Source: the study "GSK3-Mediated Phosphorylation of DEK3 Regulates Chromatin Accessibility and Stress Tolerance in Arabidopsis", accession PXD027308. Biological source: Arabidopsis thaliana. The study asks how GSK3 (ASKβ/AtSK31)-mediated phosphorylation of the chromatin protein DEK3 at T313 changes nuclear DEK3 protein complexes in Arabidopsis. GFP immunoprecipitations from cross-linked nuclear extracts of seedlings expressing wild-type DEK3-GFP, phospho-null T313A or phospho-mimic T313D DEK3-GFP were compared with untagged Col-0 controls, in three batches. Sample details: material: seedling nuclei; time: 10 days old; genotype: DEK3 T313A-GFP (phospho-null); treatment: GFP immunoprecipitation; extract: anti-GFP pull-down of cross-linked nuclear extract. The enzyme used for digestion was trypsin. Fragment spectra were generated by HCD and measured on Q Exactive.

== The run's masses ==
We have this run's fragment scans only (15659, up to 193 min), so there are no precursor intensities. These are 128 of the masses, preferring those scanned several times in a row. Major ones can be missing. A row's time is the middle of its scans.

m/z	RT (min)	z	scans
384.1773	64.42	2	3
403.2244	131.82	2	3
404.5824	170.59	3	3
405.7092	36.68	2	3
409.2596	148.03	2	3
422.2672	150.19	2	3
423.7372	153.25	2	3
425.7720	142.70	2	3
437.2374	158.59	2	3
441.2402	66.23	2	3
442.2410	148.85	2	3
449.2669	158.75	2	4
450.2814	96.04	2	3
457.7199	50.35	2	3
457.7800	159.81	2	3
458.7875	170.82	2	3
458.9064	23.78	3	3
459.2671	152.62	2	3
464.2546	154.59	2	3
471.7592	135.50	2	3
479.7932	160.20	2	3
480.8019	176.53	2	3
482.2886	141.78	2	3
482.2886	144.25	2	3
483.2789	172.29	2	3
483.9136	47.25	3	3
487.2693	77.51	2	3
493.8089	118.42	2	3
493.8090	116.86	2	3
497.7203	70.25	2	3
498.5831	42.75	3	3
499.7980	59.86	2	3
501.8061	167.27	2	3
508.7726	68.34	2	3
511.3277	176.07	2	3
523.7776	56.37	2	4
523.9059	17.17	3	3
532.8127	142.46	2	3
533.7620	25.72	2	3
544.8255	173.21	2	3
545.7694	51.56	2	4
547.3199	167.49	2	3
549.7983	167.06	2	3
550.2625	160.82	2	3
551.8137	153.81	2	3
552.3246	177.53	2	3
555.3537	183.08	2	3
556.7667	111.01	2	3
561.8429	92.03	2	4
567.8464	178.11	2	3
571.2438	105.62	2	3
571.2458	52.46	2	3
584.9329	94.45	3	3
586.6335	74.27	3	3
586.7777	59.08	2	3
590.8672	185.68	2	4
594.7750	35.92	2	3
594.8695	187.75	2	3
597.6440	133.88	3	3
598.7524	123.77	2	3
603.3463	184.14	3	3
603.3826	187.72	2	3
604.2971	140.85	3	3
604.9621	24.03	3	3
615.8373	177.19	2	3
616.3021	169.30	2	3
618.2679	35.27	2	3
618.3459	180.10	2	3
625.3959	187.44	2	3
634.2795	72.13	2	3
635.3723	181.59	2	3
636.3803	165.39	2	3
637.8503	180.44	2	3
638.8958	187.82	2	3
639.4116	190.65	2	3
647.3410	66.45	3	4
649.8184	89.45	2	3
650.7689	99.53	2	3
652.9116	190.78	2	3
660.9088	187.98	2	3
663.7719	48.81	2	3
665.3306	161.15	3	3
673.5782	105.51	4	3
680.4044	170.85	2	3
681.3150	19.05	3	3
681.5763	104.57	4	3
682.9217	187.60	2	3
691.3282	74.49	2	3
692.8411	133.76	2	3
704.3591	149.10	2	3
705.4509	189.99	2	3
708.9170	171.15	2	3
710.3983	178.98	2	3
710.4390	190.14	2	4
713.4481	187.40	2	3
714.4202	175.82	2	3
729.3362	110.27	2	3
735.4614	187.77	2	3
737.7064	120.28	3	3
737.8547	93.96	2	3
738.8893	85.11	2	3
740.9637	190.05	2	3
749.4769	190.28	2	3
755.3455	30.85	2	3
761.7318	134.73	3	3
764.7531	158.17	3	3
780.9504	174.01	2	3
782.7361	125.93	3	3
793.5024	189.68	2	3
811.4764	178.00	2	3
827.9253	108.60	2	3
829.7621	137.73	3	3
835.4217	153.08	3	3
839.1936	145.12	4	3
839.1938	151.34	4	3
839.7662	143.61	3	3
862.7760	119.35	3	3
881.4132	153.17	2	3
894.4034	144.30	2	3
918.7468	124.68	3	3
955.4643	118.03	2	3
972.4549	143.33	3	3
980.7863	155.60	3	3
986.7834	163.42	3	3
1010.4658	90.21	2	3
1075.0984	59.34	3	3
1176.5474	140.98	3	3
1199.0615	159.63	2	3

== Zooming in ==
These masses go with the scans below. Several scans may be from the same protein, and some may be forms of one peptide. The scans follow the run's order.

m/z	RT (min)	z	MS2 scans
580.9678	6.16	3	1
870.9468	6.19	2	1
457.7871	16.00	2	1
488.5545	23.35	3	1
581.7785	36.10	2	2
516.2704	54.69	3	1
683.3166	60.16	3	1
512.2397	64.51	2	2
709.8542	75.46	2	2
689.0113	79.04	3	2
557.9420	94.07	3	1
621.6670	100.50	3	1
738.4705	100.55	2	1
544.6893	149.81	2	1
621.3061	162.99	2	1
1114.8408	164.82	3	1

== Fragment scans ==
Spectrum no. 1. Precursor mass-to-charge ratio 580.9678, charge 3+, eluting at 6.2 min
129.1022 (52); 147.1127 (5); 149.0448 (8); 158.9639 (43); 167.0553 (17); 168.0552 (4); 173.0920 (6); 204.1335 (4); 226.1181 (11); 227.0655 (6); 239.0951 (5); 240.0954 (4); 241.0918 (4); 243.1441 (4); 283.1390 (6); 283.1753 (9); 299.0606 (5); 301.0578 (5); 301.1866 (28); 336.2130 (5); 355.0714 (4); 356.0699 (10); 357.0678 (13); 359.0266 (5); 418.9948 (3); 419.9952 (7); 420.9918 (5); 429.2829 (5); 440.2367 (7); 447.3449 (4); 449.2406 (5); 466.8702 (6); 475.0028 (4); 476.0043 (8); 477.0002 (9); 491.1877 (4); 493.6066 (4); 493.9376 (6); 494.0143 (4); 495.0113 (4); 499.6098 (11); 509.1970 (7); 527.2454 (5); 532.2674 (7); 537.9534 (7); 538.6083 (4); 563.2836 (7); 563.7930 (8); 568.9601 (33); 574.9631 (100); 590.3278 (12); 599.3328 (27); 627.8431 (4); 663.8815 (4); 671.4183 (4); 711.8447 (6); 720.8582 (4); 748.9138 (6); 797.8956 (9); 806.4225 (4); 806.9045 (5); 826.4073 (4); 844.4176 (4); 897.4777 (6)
Putative IDs:
* EDGNKPGKEDNKKPGK (confidence 85%)
* EDNKKPGKEDGNKPGK (confidence 15%)
More than one peptide fits the precursor and some of the fragments.
Source protein: Immunoglobulin G-binding protein A (spa, P38507, Staphylococcus aureus), a common contaminant
Annotation for the leading candidate: 574.9631 precursor-H2O³⁺, 129.1022 y1-H2O, 301.1866 y3, 599.3328 y11²⁺, 590.3278 y11-H2O²⁺, 499.6098 y14³⁺, 797.8956 b15²⁺, 283.1753 y3-H2O, 537.9534 y15³⁺, 227.0655 b2-H2O, 748.9138 y14²⁺, 711.8447 b13-H2O²⁺, 897.4777 y8-H2O, 336.2130 y6²⁺, 147.1127 y1, 449.2406 y8-H2O²⁺, 429.2829 y4, 527.2454 internal PGKED, 826.4073 b8, 720.8582 b13²⁺, 671.4183 y6, 204.1335 y2, 806.4225 y15²⁺

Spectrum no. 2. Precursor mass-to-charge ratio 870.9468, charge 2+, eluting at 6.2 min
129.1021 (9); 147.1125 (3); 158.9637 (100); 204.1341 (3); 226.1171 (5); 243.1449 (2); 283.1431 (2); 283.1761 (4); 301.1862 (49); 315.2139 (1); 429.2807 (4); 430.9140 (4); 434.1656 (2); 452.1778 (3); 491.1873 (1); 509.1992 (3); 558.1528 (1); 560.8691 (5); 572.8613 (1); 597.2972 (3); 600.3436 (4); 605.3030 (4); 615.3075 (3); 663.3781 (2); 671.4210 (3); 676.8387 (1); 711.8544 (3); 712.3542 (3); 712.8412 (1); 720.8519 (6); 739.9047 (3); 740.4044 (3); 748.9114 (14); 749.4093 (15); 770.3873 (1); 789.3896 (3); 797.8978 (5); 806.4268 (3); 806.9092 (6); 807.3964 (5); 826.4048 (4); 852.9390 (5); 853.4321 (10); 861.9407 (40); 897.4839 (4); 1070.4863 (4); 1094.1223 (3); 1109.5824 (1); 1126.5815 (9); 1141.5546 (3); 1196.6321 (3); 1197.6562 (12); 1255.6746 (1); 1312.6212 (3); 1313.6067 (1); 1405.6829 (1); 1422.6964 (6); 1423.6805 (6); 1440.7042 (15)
Putative IDs:
* EDNKKPGKEDGNKPGK (confidence 99%)
Source protein: Immunoglobulin G-binding protein A (spa, P38507, Staphylococcus aureus), a common contaminant
Annotation: 301.1862 y3, 861.9407 precursor-H2O²⁺, 1440.7042 b13, 749.4093 y14²⁺+i, 748.9114 y14²⁺, 129.1021 y1-H2O, 1126.5815 y11, 1423.6805 b13-NH3, 720.8519 b13²⁺, 1422.6964 b13-H2O, 797.8978 b15²⁺, 429.2807 y4, 897.4839 b8, 600.3436 y6, 283.1761 y3-H2O, 826.4048 y8-H2O, 712.3542 b6, 806.4268 y15²⁺, 711.8544 b13-H2O²⁺, 615.3075 b5, 740.4044 y14-NH3²⁺, 204.1341 y2, 1312.6212 b12, 789.3896 b15-NH3²⁺, 1141.5546 b10, 739.9047 y14-H2O²⁺, 597.2972 b5-H2O, 147.1125 y1, 243.1449 internal NK

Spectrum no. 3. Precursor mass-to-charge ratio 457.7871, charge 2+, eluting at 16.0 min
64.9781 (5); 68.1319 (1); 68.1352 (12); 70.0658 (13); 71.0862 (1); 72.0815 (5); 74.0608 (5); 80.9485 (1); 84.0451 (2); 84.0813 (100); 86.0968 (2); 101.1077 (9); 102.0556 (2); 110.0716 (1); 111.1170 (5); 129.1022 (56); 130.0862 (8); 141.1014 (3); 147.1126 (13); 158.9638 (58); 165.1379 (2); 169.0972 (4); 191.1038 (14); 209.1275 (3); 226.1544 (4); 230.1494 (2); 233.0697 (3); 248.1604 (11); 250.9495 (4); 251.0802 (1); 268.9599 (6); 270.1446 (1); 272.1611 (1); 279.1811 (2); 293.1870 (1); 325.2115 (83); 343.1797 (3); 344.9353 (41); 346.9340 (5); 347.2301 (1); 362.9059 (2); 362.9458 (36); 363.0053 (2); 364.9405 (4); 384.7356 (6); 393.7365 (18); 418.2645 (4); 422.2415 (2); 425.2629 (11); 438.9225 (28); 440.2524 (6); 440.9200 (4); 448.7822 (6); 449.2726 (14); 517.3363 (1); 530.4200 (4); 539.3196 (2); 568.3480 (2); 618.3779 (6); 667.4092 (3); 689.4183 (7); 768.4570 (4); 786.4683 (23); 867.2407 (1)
Putative IDs:
* KPATVAVTK (confidence 99%)
Source protein: Histone H1.1 (At1g06760, P26568)
Annotation: 84.0813 immonium K-NH3, 325.2115 b7-H2O²⁺, 129.1022 y1-H2O, 786.4683 y8, 393.7365 y8²⁺, 449.2726 precursor-NH3²⁺, 147.1126 y1, 70.0658 immonium P, 248.1604 y2, 101.1077 a1, 130.0862 y1-NH3, 689.4183 y7, 440.2524 internal PATVA, 448.7822 precursor-H2O²⁺, 384.7356 b8²⁺, 618.3779 y6, 74.0608 immonium T, 72.0815 immonium V, 418.2645 y4, 768.4570 b8, 226.1544 b2, 667.4092 b7, 209.1275 b2-NH3, 568.3480 b6, 539.3196 internal PATVAV, 230.1494 y2-H2O, 279.1811 b3-H2O, 347.2301 y3, 270.1446 internal PAT, 517.3363 y5, 272.1611 internal ATV

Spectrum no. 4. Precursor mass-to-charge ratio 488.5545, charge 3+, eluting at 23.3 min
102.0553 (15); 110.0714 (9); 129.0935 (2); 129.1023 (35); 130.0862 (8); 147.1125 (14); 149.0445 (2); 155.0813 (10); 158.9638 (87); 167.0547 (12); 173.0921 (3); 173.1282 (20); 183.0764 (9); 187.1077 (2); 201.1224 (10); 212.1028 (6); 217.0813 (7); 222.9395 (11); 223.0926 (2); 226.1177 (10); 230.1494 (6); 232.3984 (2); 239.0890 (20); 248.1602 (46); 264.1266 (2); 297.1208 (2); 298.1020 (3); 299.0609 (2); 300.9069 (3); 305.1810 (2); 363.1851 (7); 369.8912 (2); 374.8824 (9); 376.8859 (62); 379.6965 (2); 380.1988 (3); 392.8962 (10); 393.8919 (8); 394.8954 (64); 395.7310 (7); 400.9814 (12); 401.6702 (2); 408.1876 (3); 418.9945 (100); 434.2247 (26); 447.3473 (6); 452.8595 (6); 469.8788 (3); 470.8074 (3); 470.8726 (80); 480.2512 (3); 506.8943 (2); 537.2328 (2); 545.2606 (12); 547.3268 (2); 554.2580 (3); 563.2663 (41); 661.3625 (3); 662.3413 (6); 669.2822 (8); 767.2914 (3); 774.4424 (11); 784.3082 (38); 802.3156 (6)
Putative IDs:
* EANKEDDVEADTK (confidence 99%)
Source protein: DEK domain-containing chromatin-associated protein 4 (DEK4, F4K4Y5)
Annotation: 248.1602 y2, 563.2663 y5, 784.3082 b7-H2O, 129.1023 y1-H2O, 434.2247 y4, 102.0553 a1, 147.1125 y1, 545.2606 y5-H2O, 183.0764 b2-H2O, 130.0862 y1-NH3, 669.2822 b6-H2O, 363.1851 y3, 662.3413 y6, 230.1494 y2-H2O, 802.3156 b7, 554.2580 b5-H2O, 173.0921 a2, 298.1020 b3-NH3, 297.1208 b3-H2O, 401.6702 b7²⁺

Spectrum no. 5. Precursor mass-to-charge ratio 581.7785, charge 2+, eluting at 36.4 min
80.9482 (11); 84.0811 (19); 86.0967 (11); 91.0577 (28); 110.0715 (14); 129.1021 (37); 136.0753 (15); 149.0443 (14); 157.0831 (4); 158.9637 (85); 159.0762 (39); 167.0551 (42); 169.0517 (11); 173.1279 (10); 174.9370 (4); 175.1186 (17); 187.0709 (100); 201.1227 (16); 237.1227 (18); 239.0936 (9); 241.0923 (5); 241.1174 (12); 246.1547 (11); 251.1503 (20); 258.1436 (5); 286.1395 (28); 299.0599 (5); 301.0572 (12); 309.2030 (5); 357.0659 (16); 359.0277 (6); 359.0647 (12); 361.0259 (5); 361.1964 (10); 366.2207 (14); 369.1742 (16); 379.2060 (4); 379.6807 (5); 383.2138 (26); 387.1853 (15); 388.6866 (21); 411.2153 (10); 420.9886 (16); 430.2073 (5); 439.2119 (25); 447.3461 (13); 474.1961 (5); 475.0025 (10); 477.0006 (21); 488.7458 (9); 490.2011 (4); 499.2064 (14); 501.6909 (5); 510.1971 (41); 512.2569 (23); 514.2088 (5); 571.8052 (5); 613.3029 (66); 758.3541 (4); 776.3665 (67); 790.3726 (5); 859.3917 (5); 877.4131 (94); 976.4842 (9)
Putative IDs:
* DAVTYTEHAR (confidence 99%)
Source protein: Histone H4 (At1g07660, P59259)
Annotation: 187.0709 b2, 877.4131 y7, 776.3665 y6, 613.3029 y5, 159.0762 a2, 286.1395 b3, 383.2138 y3, 439.2119 y7²⁺, 512.2569 y4, 388.6866 y6²⁺, 175.1186 y1, 369.1742 b4-H2O, 201.1227 internal VT, 387.1853 b4, 136.0753 immonium Y, 110.0715 immonium H, 246.1547 y2, 173.1279 internal VT-CO, 488.7458 y8²⁺, 976.4842 y8, 430.2073 y7-H2O²⁺, 258.1436 a3, 379.6807 y6-H2O²⁺, 758.3541 y6-H2O

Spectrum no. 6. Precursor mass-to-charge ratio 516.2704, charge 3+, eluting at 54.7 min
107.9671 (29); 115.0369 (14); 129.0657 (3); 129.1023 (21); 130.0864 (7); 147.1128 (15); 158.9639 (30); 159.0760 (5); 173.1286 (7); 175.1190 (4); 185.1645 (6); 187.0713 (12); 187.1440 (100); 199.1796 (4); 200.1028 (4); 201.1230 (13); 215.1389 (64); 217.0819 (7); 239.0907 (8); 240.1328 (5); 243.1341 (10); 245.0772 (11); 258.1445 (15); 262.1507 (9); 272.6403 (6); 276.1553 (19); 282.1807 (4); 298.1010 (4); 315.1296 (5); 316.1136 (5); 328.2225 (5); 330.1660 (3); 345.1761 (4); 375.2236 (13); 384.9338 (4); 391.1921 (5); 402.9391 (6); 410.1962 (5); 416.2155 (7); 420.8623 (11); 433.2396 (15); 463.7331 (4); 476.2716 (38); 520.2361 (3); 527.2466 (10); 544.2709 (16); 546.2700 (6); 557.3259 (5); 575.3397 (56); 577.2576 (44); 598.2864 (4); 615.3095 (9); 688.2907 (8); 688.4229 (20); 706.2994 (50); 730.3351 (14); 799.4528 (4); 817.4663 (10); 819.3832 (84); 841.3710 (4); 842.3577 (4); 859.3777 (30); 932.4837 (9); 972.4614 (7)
Putative IDs:
* KTDAQADEIVTVEK (confidence 99%)
Source protein: Small ribosomal subunit protein bS20c (RPS20, Q9ASV6)
Annotation: 575.3397 y5, 476.2716 y4, 859.3777 b8, 129.1023 y1-H2O, 688.4229 y6, 276.1553 y2, 544.2709 b5, 147.1128 y1, 258.1445 y2-H2O, 730.3351 b7, 375.2236 y3, 527.2466 b5-NH3, 817.4663 y7, 615.3095 b6, 416.2155 b4, 130.0864 y1-NH3, 972.4614 b9, 272.6403 b5²⁺, 316.1136 internal ADE, 315.1296 internal DAQ, 557.3259 y5-H2O, 345.1761 b3, 842.3577 b8-NH3, 598.2864 b6-NH3, 841.3710 b8-H2O, 298.1010 internal ADE-H2O, 799.4528 y7-H2O, 330.1660 internal TVE

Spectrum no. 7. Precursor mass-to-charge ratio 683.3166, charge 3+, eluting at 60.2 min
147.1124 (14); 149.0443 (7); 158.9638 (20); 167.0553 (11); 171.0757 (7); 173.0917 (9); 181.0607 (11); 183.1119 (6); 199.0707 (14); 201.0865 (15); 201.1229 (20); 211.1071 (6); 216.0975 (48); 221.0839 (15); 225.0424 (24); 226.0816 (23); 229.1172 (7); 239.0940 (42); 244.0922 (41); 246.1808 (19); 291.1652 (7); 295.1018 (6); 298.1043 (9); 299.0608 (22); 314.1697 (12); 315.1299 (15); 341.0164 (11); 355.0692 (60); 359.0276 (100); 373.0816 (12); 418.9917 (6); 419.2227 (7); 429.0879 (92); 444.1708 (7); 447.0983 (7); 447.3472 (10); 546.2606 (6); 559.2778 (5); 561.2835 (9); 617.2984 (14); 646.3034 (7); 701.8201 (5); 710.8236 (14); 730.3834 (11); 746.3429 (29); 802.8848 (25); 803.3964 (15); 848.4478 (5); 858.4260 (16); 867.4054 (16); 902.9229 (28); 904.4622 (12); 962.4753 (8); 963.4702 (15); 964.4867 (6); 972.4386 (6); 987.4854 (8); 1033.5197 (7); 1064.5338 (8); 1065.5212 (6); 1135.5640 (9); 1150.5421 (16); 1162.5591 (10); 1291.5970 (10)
Putative IDs:
* NEAELAEEEETNKGEEVK (confidence 99%)
Source protein: DEK domain-containing chromatin-associated protein 4 (DEK4, F4K4Y5)
Annotation: 216.0975 a2, 244.0922 b2, 746.3429 y13²⁺, 902.9229 y16²⁺, 802.8848 y14²⁺, 226.0816 b2-H2O, 246.1808 y2, 867.4054 y15²⁺, 315.1299 b3, 147.1124 y1, 710.8236 y12²⁺, 314.1697 internal AEL, 1162.5591 y10, 1291.5970 y11, 561.2835 y5, 298.1043 b3-NH3, 444.1708 b4, 1033.5197 y9, 646.3034 y11²⁺, 701.8201 y12-H2O²⁺

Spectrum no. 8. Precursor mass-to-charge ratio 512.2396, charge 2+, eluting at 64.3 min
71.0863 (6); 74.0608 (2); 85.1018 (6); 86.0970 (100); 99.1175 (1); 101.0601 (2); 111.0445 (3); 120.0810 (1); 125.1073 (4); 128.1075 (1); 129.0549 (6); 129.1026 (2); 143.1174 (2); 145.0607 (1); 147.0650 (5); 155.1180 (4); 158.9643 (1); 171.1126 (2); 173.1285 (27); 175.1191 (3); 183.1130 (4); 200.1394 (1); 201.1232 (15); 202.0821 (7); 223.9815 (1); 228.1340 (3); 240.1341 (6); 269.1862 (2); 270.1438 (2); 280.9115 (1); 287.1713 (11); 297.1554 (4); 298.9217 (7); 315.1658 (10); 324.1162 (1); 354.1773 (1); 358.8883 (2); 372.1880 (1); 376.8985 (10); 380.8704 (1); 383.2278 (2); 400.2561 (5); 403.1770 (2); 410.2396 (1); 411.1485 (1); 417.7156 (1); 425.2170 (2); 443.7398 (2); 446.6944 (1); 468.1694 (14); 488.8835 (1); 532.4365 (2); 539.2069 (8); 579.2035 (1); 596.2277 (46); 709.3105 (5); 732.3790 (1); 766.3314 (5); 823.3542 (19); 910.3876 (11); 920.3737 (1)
Putative IDs:
* LSGGLGAGSC[+45.9877]R (confidence 90%)
Annotation: 86.0970 immonium L/I, 596.2277 y6, 173.1285 a2, 823.3542 y9, 201.1232 b2, 468.1694 y4, 287.1713 a4, 910.3876 y10, 315.1658 b4, 539.2069 y5, 202.0821 internal SGG, 240.1341 b3-H2O, 709.3105 y7, 766.3314 y8, 297.1554 b4-H2O, 183.1130 b2-H2O, 228.1340 internal GGL, 175.1191 y1, 143.1174 internal GL-CO, 171.1126 internal GL, 403.1770 y9-H2O²⁺, 579.2035 y6-NH3, 145.0607 internal SG, 446.6944 y10-H2O²⁺, 410.2396 b5-H2O, 324.1162 y2, 411.1485 y3

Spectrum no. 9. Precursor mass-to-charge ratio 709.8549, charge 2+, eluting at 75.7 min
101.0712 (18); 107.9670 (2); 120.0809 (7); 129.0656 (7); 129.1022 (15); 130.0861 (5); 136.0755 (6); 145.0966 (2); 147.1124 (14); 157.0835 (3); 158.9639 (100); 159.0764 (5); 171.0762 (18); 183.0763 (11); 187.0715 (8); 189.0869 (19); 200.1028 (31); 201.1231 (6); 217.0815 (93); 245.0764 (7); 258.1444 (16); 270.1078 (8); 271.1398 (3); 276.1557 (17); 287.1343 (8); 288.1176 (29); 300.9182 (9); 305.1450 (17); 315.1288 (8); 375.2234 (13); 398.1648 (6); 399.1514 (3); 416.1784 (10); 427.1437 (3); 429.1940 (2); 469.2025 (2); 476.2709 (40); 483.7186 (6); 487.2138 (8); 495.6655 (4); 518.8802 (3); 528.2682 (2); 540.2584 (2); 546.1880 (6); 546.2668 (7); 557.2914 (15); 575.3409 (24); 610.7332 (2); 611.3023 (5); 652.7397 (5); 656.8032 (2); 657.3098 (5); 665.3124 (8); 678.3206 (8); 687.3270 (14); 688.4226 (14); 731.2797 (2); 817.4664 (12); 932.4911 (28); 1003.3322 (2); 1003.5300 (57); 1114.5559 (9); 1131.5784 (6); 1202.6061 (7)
Relative to scan 6, the neutral mass is about 128.09 Da lighter. Recurring here: scan 6's y1, y2, y3, y4, y5, y6 and y7. Shifted by that mass: scan 6's b3 to 217.0815 (b2 here), b4 to 288.1176 (b3 here), b5 to 416.1784 (b4 here), b6 to 487.2138 (b5 here), b8 to 731.2797 (b7 here).
Putative IDs:
* TDAQADEIVTVEK (confidence 99%)
Source protein: Small ribosomal subunit protein bS20c (RPS20, Q9ASV6)
Annotation: 217.0815 b2, 1003.5300 y9, 476.2709 y4, 200.1028 internal AQ, 288.1176 b3, 932.4911 y8, 575.3409 y5, 189.0869 a2, 101.0712 immonium Q, 276.1557 y2, 258.1444 y2-H2O, 557.2914 y10-H2O²⁺, 129.1022 y1-H2O, 147.1124 y1, 688.4226 y6, 375.2234 y3, 817.4664 y7, 416.1784 b4, 1114.5559 y10-NH3, 270.1078 b3-H2O, 487.2138 b5, 187.0715 internal DA, 315.1288 internal DAQ, 245.0764 internal DE, 1131.5784 y10, 398.1648 b4-H2O, 201.1231 internal VT, 130.0861 y1-NH3, 159.0764 internal DA-CO, 399.1514 b4-NH3, 271.1398 internal AQA, 731.2797 b7, 469.2025 b5-H2O, 429.1940 internal ADEI

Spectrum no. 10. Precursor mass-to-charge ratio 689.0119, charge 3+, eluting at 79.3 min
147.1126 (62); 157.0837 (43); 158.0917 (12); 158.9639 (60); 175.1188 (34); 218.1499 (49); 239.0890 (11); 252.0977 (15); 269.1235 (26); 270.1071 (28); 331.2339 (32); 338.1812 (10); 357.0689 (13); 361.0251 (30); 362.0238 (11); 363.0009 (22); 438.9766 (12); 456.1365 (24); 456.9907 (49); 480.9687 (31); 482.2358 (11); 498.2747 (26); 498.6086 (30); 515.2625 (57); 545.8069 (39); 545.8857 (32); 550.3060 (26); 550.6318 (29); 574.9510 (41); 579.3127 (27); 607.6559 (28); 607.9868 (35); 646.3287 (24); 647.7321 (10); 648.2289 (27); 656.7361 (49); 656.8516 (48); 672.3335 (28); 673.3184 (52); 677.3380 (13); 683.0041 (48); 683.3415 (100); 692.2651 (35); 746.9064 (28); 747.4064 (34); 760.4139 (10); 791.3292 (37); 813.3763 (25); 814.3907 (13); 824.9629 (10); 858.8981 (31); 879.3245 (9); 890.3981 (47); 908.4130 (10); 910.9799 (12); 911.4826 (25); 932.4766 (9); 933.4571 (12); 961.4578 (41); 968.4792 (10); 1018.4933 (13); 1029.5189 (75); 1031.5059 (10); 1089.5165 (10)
Putative IDs:
* EDGN(deam)GVHVVKPGDTVNDIAK (confidence 95%)
Source protein: Immunoglobulin G-binding protein A (spa, P38507, Staphylococcus aureus), a common contaminant
Annotation: 683.3415 precursor-NH3³⁺, 1029.5189 y10, 147.1126 y1, 515.2625 y10²⁺, 218.1499 y2, 683.0041 precursor-H2O³⁺, 890.3981 b9-H2O, 791.3292 b8-H2O, 607.9868 y18³⁺+i, 692.2651 b7-H2O, 747.4064 y14²⁺+i, 331.2339 y3, 858.8981 b17-H2O²⁺, 746.9064 y14²⁺, 607.6559 y18³⁺, 270.1071 internal PGD, 579.3127 y11²⁺, 911.4826 y18²⁺+i, 456.1365 b5-H2O, 1018.4933 b10-H2O, 910.9799 y18²⁺, 908.4130 b9, 968.4792 y19²⁺, 824.9629 y16²⁺, 760.4139 y7, 932.4766 y9

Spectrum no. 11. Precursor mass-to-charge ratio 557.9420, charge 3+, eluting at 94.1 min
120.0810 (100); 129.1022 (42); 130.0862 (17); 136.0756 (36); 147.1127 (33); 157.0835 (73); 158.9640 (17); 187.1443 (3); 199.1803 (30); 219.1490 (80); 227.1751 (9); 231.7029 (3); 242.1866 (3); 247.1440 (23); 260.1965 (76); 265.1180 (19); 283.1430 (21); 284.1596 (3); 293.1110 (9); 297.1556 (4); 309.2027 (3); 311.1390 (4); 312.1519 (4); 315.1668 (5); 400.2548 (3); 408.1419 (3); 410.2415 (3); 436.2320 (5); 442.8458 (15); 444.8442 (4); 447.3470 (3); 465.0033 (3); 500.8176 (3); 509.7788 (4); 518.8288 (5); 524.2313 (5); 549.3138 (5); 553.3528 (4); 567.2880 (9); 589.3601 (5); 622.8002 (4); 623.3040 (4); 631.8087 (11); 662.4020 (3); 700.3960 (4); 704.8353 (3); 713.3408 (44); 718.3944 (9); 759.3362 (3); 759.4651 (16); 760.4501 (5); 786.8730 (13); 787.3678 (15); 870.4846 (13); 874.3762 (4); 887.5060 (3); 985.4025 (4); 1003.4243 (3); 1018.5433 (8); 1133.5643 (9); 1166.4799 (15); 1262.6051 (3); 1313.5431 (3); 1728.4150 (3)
Putative IDs:
* VFYEDGDKETLDLK (confidence 99%)
Source protein: Tudor/PWWP/MBT superfamily protein (At5g10950, Q9LEU5)
Annotation: 120.0810 immonium F, 219.1490 a2, 260.1965 y2, 713.3408 y12²⁺, 129.1022 y1-H2O, 136.0756 immonium Y, 147.1127 y1, 247.1440 b2, 283.1430 internal FY-CO, 265.1180 internal YE-CO, 130.0862 y1-NH3, 787.3678 y13²⁺+i, 786.8730 y13²⁺, 631.8087 y11²⁺, 1133.5643 y10, 567.2880 y10²⁺, 293.1110 internal YE, 718.3944 y6, 1018.5433 y9, 589.3601 y5, 509.7788 y9²⁺, 311.1390 internal FY, 623.3040 y11-NH3²⁺, 622.8002 y11-H2O²⁺, 700.3960 y6-H2O, 408.1419 internal YED, 1262.6051 y11, 242.1866 y2-H2O, 704.8353 y12-NH3²⁺

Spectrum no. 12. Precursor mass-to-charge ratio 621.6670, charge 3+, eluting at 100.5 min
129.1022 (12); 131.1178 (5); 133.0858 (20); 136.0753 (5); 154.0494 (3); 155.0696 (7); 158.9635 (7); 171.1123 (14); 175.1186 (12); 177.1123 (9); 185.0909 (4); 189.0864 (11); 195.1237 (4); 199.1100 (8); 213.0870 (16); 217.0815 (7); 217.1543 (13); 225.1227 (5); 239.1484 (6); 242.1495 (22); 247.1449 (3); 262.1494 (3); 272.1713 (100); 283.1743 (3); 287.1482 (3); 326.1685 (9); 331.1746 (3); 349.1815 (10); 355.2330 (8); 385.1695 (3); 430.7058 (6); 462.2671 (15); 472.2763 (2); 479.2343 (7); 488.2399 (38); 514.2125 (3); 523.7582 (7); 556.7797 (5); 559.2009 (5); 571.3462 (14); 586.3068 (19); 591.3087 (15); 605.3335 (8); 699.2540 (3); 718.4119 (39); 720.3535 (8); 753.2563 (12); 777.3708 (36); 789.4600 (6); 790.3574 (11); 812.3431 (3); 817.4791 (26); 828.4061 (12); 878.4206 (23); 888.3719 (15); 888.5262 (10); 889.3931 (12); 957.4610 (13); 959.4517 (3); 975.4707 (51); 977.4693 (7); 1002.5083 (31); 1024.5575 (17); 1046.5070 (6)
Putative IDs:
* KTEIVFVAPTGEEISSR (confidence 99%)
Source protein: Methyl-CpG-binding domain-containing protein 10 (MBD10, Q9XI36)
Annotation: 975.4707 y9, 718.4119 b6, 488.2399 y9²⁺, 777.3708 y7, 817.4791 b7, 878.4206 y8, 591.3087 y5, 462.2671 y4, 171.1123 internal VA, 571.3462 b5, 957.4610 y9-H2O, 175.1186 y1, 888.5262 b8, 349.1815 y3, 720.3535 y6, 479.2343 y9-H2O²⁺, 523.7582 y10²⁺, 430.7058 y8-H2O²⁺, 1046.5070 y10, 331.1746 y3-H2O, 385.1695 internal PTGE, 514.2125 internal PTGEE, 262.1494 y2, 247.1449 internal VF, 472.2763 b4

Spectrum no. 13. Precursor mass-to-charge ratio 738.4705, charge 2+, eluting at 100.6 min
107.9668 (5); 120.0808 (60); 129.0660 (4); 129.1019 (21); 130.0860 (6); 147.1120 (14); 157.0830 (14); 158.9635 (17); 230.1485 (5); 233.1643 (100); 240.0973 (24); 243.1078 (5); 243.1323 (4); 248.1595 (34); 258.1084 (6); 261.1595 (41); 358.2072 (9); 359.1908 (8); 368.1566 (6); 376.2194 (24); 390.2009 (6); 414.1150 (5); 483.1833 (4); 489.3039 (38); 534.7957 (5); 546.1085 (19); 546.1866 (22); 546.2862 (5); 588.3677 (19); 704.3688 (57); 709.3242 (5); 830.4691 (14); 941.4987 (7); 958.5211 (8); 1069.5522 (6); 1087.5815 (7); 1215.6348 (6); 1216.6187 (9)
Putative IDs: no reliable match

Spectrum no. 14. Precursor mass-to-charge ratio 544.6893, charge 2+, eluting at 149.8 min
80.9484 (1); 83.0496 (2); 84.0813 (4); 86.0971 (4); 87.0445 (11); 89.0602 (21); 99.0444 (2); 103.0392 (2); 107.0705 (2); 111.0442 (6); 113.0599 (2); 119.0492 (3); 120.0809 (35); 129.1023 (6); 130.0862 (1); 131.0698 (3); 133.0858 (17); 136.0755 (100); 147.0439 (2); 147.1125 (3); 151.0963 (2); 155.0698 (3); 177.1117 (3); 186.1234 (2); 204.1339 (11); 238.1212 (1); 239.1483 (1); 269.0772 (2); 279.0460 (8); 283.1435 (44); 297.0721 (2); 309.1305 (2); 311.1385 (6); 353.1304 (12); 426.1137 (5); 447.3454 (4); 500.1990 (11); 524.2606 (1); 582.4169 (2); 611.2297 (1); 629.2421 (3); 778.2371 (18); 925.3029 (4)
Putative IDs:
* YFC[+45.9877]EFC[+45.9877]GK (confidence 90%)
Source protein: Large ribosomal subunit protein eL43y (RPL37AC, Q8RXU5) (or a close relative)
Annotation: 136.0755 immonium Y, 283.1435 a2, 120.0809 immonium F, 778.2371 y6, 353.1304 y3, 204.1339 y2, 500.1990 y4, 279.0460 internal C[+45.9877]E, 129.1023 y1-H2O, 311.1385 b2, 426.1137 internal FC[+45.9877]E, 925.3029 y7, 84.0813 immonium K-NH3, 147.1125 y1, 629.2421 y5, 269.0772 internal FC[+45.9877]-CO, 186.1234 y2-H2O, 297.0721 internal FC[+45.9877], 130.0862 y1-NH3, 611.2297 y5-H2O

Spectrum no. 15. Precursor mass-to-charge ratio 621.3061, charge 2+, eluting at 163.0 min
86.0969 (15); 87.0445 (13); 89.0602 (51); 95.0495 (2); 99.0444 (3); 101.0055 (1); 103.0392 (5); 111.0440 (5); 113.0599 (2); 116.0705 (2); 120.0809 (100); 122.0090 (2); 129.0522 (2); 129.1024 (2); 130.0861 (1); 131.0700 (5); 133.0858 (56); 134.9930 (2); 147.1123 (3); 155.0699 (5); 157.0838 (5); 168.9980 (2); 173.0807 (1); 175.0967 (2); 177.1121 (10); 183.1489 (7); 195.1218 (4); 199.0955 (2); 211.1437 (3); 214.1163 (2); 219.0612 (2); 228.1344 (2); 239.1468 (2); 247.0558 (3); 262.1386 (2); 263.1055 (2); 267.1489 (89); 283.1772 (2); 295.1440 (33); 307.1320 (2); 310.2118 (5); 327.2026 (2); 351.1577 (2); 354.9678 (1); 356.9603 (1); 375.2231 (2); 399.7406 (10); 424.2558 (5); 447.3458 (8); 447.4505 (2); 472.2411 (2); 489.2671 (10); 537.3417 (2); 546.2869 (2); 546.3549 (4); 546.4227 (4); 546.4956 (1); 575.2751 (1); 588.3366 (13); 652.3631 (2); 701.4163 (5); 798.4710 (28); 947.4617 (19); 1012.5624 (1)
Putative IDs:
* FFC[+45.9877]PIVNLDK (confidence 90%)
Source protein: Large ribosomal subunit protein uL15y (RPL27AB, Q9LR33) (or a close relative)
Annotation: 120.0809 immonium F, 267.1489 a2, 295.1440 b2, 798.4710 y7, 947.4617 y8, 86.0969 immonium L/I, 588.3366 y5, 399.7406 y7²⁺, 489.2671 y4, 183.1489 internal PI-CO, 701.4163 y6, 310.2118 internal PIV, 424.2558 internal PIVN, 147.1123 y1, 247.0558 internal C[+45.9877]P, 211.1437 internal PI, 129.1024 y1-H2O, 262.1386 y2, 228.1344 internal NL, 375.2231 y3, 652.3631 internal PIVNLD, 214.1163 internal VN, 327.2026 internal IVN, 537.3417 internal PIVNL, 219.0612 internal C[+45.9877]P-CO, 472.2411 y4-NH3, 130.0861 y1-NH3

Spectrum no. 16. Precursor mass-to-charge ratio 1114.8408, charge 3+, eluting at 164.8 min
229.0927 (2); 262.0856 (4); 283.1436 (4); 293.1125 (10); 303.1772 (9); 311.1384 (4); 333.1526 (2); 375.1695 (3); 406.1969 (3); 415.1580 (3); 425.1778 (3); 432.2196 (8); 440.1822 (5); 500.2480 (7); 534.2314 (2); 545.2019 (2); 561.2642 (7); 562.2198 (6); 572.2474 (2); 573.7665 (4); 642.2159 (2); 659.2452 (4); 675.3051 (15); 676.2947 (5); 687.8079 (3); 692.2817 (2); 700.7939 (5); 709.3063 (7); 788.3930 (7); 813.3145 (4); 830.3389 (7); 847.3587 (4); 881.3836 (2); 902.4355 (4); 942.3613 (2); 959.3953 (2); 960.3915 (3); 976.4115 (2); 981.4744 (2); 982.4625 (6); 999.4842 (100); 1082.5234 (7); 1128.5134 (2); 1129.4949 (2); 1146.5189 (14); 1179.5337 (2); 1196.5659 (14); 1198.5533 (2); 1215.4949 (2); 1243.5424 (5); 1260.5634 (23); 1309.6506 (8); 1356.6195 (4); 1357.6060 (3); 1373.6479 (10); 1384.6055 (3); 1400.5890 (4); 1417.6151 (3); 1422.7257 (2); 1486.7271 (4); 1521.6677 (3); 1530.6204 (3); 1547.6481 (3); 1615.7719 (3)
Putative IDs:
* ADNNFNK(carb)EQQNAFYEILNM(ox)PNLNEEQR (confidence 90%)
Source protein: Immunoglobulin G-binding protein A (spa, P38507, Staphylococcus aureus), a common contaminant
Annotation: 999.4842 y8, 1260.5634 y10, 675.3051 y5, 1146.5189 y9, 1196.5659 y10-CH4SO, 293.1125 internal YE, 1373.6479 y11, 303.1772 y2, 1309.6506 y11-CH4SO, 432.2196 y3, 709.3063 b12²⁺, 561.2642 y4, 788.3930 y6, 1082.5234 y9-CH4SO, 500.2480 y8²⁺, 830.3389 b7-NH3, 562.2198 b5, 982.4625 y8-NH3, 700.7939 b12-NH3²⁺, 440.1822 internal FYE, 1243.5424 y10-NH3, 1356.6195 y11-NH3, 262.0856 internal NM(ox), 847.3587 b7, 283.1436 internal FY-CO, 1400.5890 b12-NH3, 902.4355 y7, 1486.7271 y12, 573.7665 y9²⁺, 311.1384 internal FY, 659.2452 b6-NH3, 375.1695 internal LNM(ox), 1417.6151 b12, 415.1580 b4, 1547.6481 b13-NH3, 1615.7719 y13, 406.1969 internal YEI, 960.3915 b8-NH3+i, 1128.5134 y9-H2O, 959.3953 b8-NH3, 976.4115 b8, 545.2019 b5-NH3, 534.2314 a5, 1422.7257 y12-CH4SO, 1215.4949 b10-NH3, 229.0927 internal NN, 1129.4949 y9-NH3, 981.4744 y8-H2O, 333.1526 internal NAF

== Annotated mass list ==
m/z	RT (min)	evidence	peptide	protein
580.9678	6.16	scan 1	EDGNKPGKEDNKKPGK	spa of Staphylococcus aureus, a contaminant
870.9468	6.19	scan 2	EDNKKPGKEDGNKPGK	spa of Staphylococcus aureus, a contaminant
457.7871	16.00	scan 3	KPATVAVTK	At1g06760
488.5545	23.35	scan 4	EANKEDDVEADTK	DEK4
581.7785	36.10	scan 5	DAVTYTEHAR	At1g07660
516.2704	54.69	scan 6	KTDAQADEIVTVEK	RPS20
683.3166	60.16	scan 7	NEAELAEEEETNKGEEVK	DEK4
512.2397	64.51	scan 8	LSGGLGAGSC[+45.9877]R	-
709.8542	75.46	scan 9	TDAQADEIVTVEK	RPS20
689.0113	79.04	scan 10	EDGN(deam)GVHVVKPGDTVNDIAK	spa of Staphylococcus aureus, a contaminant
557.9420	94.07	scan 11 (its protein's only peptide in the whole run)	VFYEDGDKETLDLK	Tudor/PWWP/MBT superfamily protein (Q9LEU5) (rests on one peptide)
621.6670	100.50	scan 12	KTEIVFVAPTGEEISSR	MBD10
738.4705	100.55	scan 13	unknown	-
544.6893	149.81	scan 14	YFC[+45.9877]EFC[+45.9877]GK	RPL37AC (or a close relative)
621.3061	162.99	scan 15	FFC[+45.9877]PIVNLDK	RPL27AB (or a close relative)
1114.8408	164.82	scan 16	ADNNFNK(carb)EQQNAFYEILNM(ox)PNLNEEQR	spa of Staphylococcus aureus, a contaminant

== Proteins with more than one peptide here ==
- Scans 1, 2, 10 and 16: 4 peptides of Immunoglobulin G-binding protein A (spa, P38507, Staphylococcus aureus), a common contaminant. These scans cover residues 154-180, 345-368 and 409-428 of its 508 residues.
- Scans 4 and 7: 2 peptides of DEK domain-containing chromatin-associated protein 4 (DEK4, F4K4Y5). These scans cover residues 199-229 of its 778 residues.
- Scans 6 and 9: 2 peptides of Small ribosomal subunit protein bS20c (RPS20, Q9ASV6). These scans cover residues 128-141 of its 202 residues.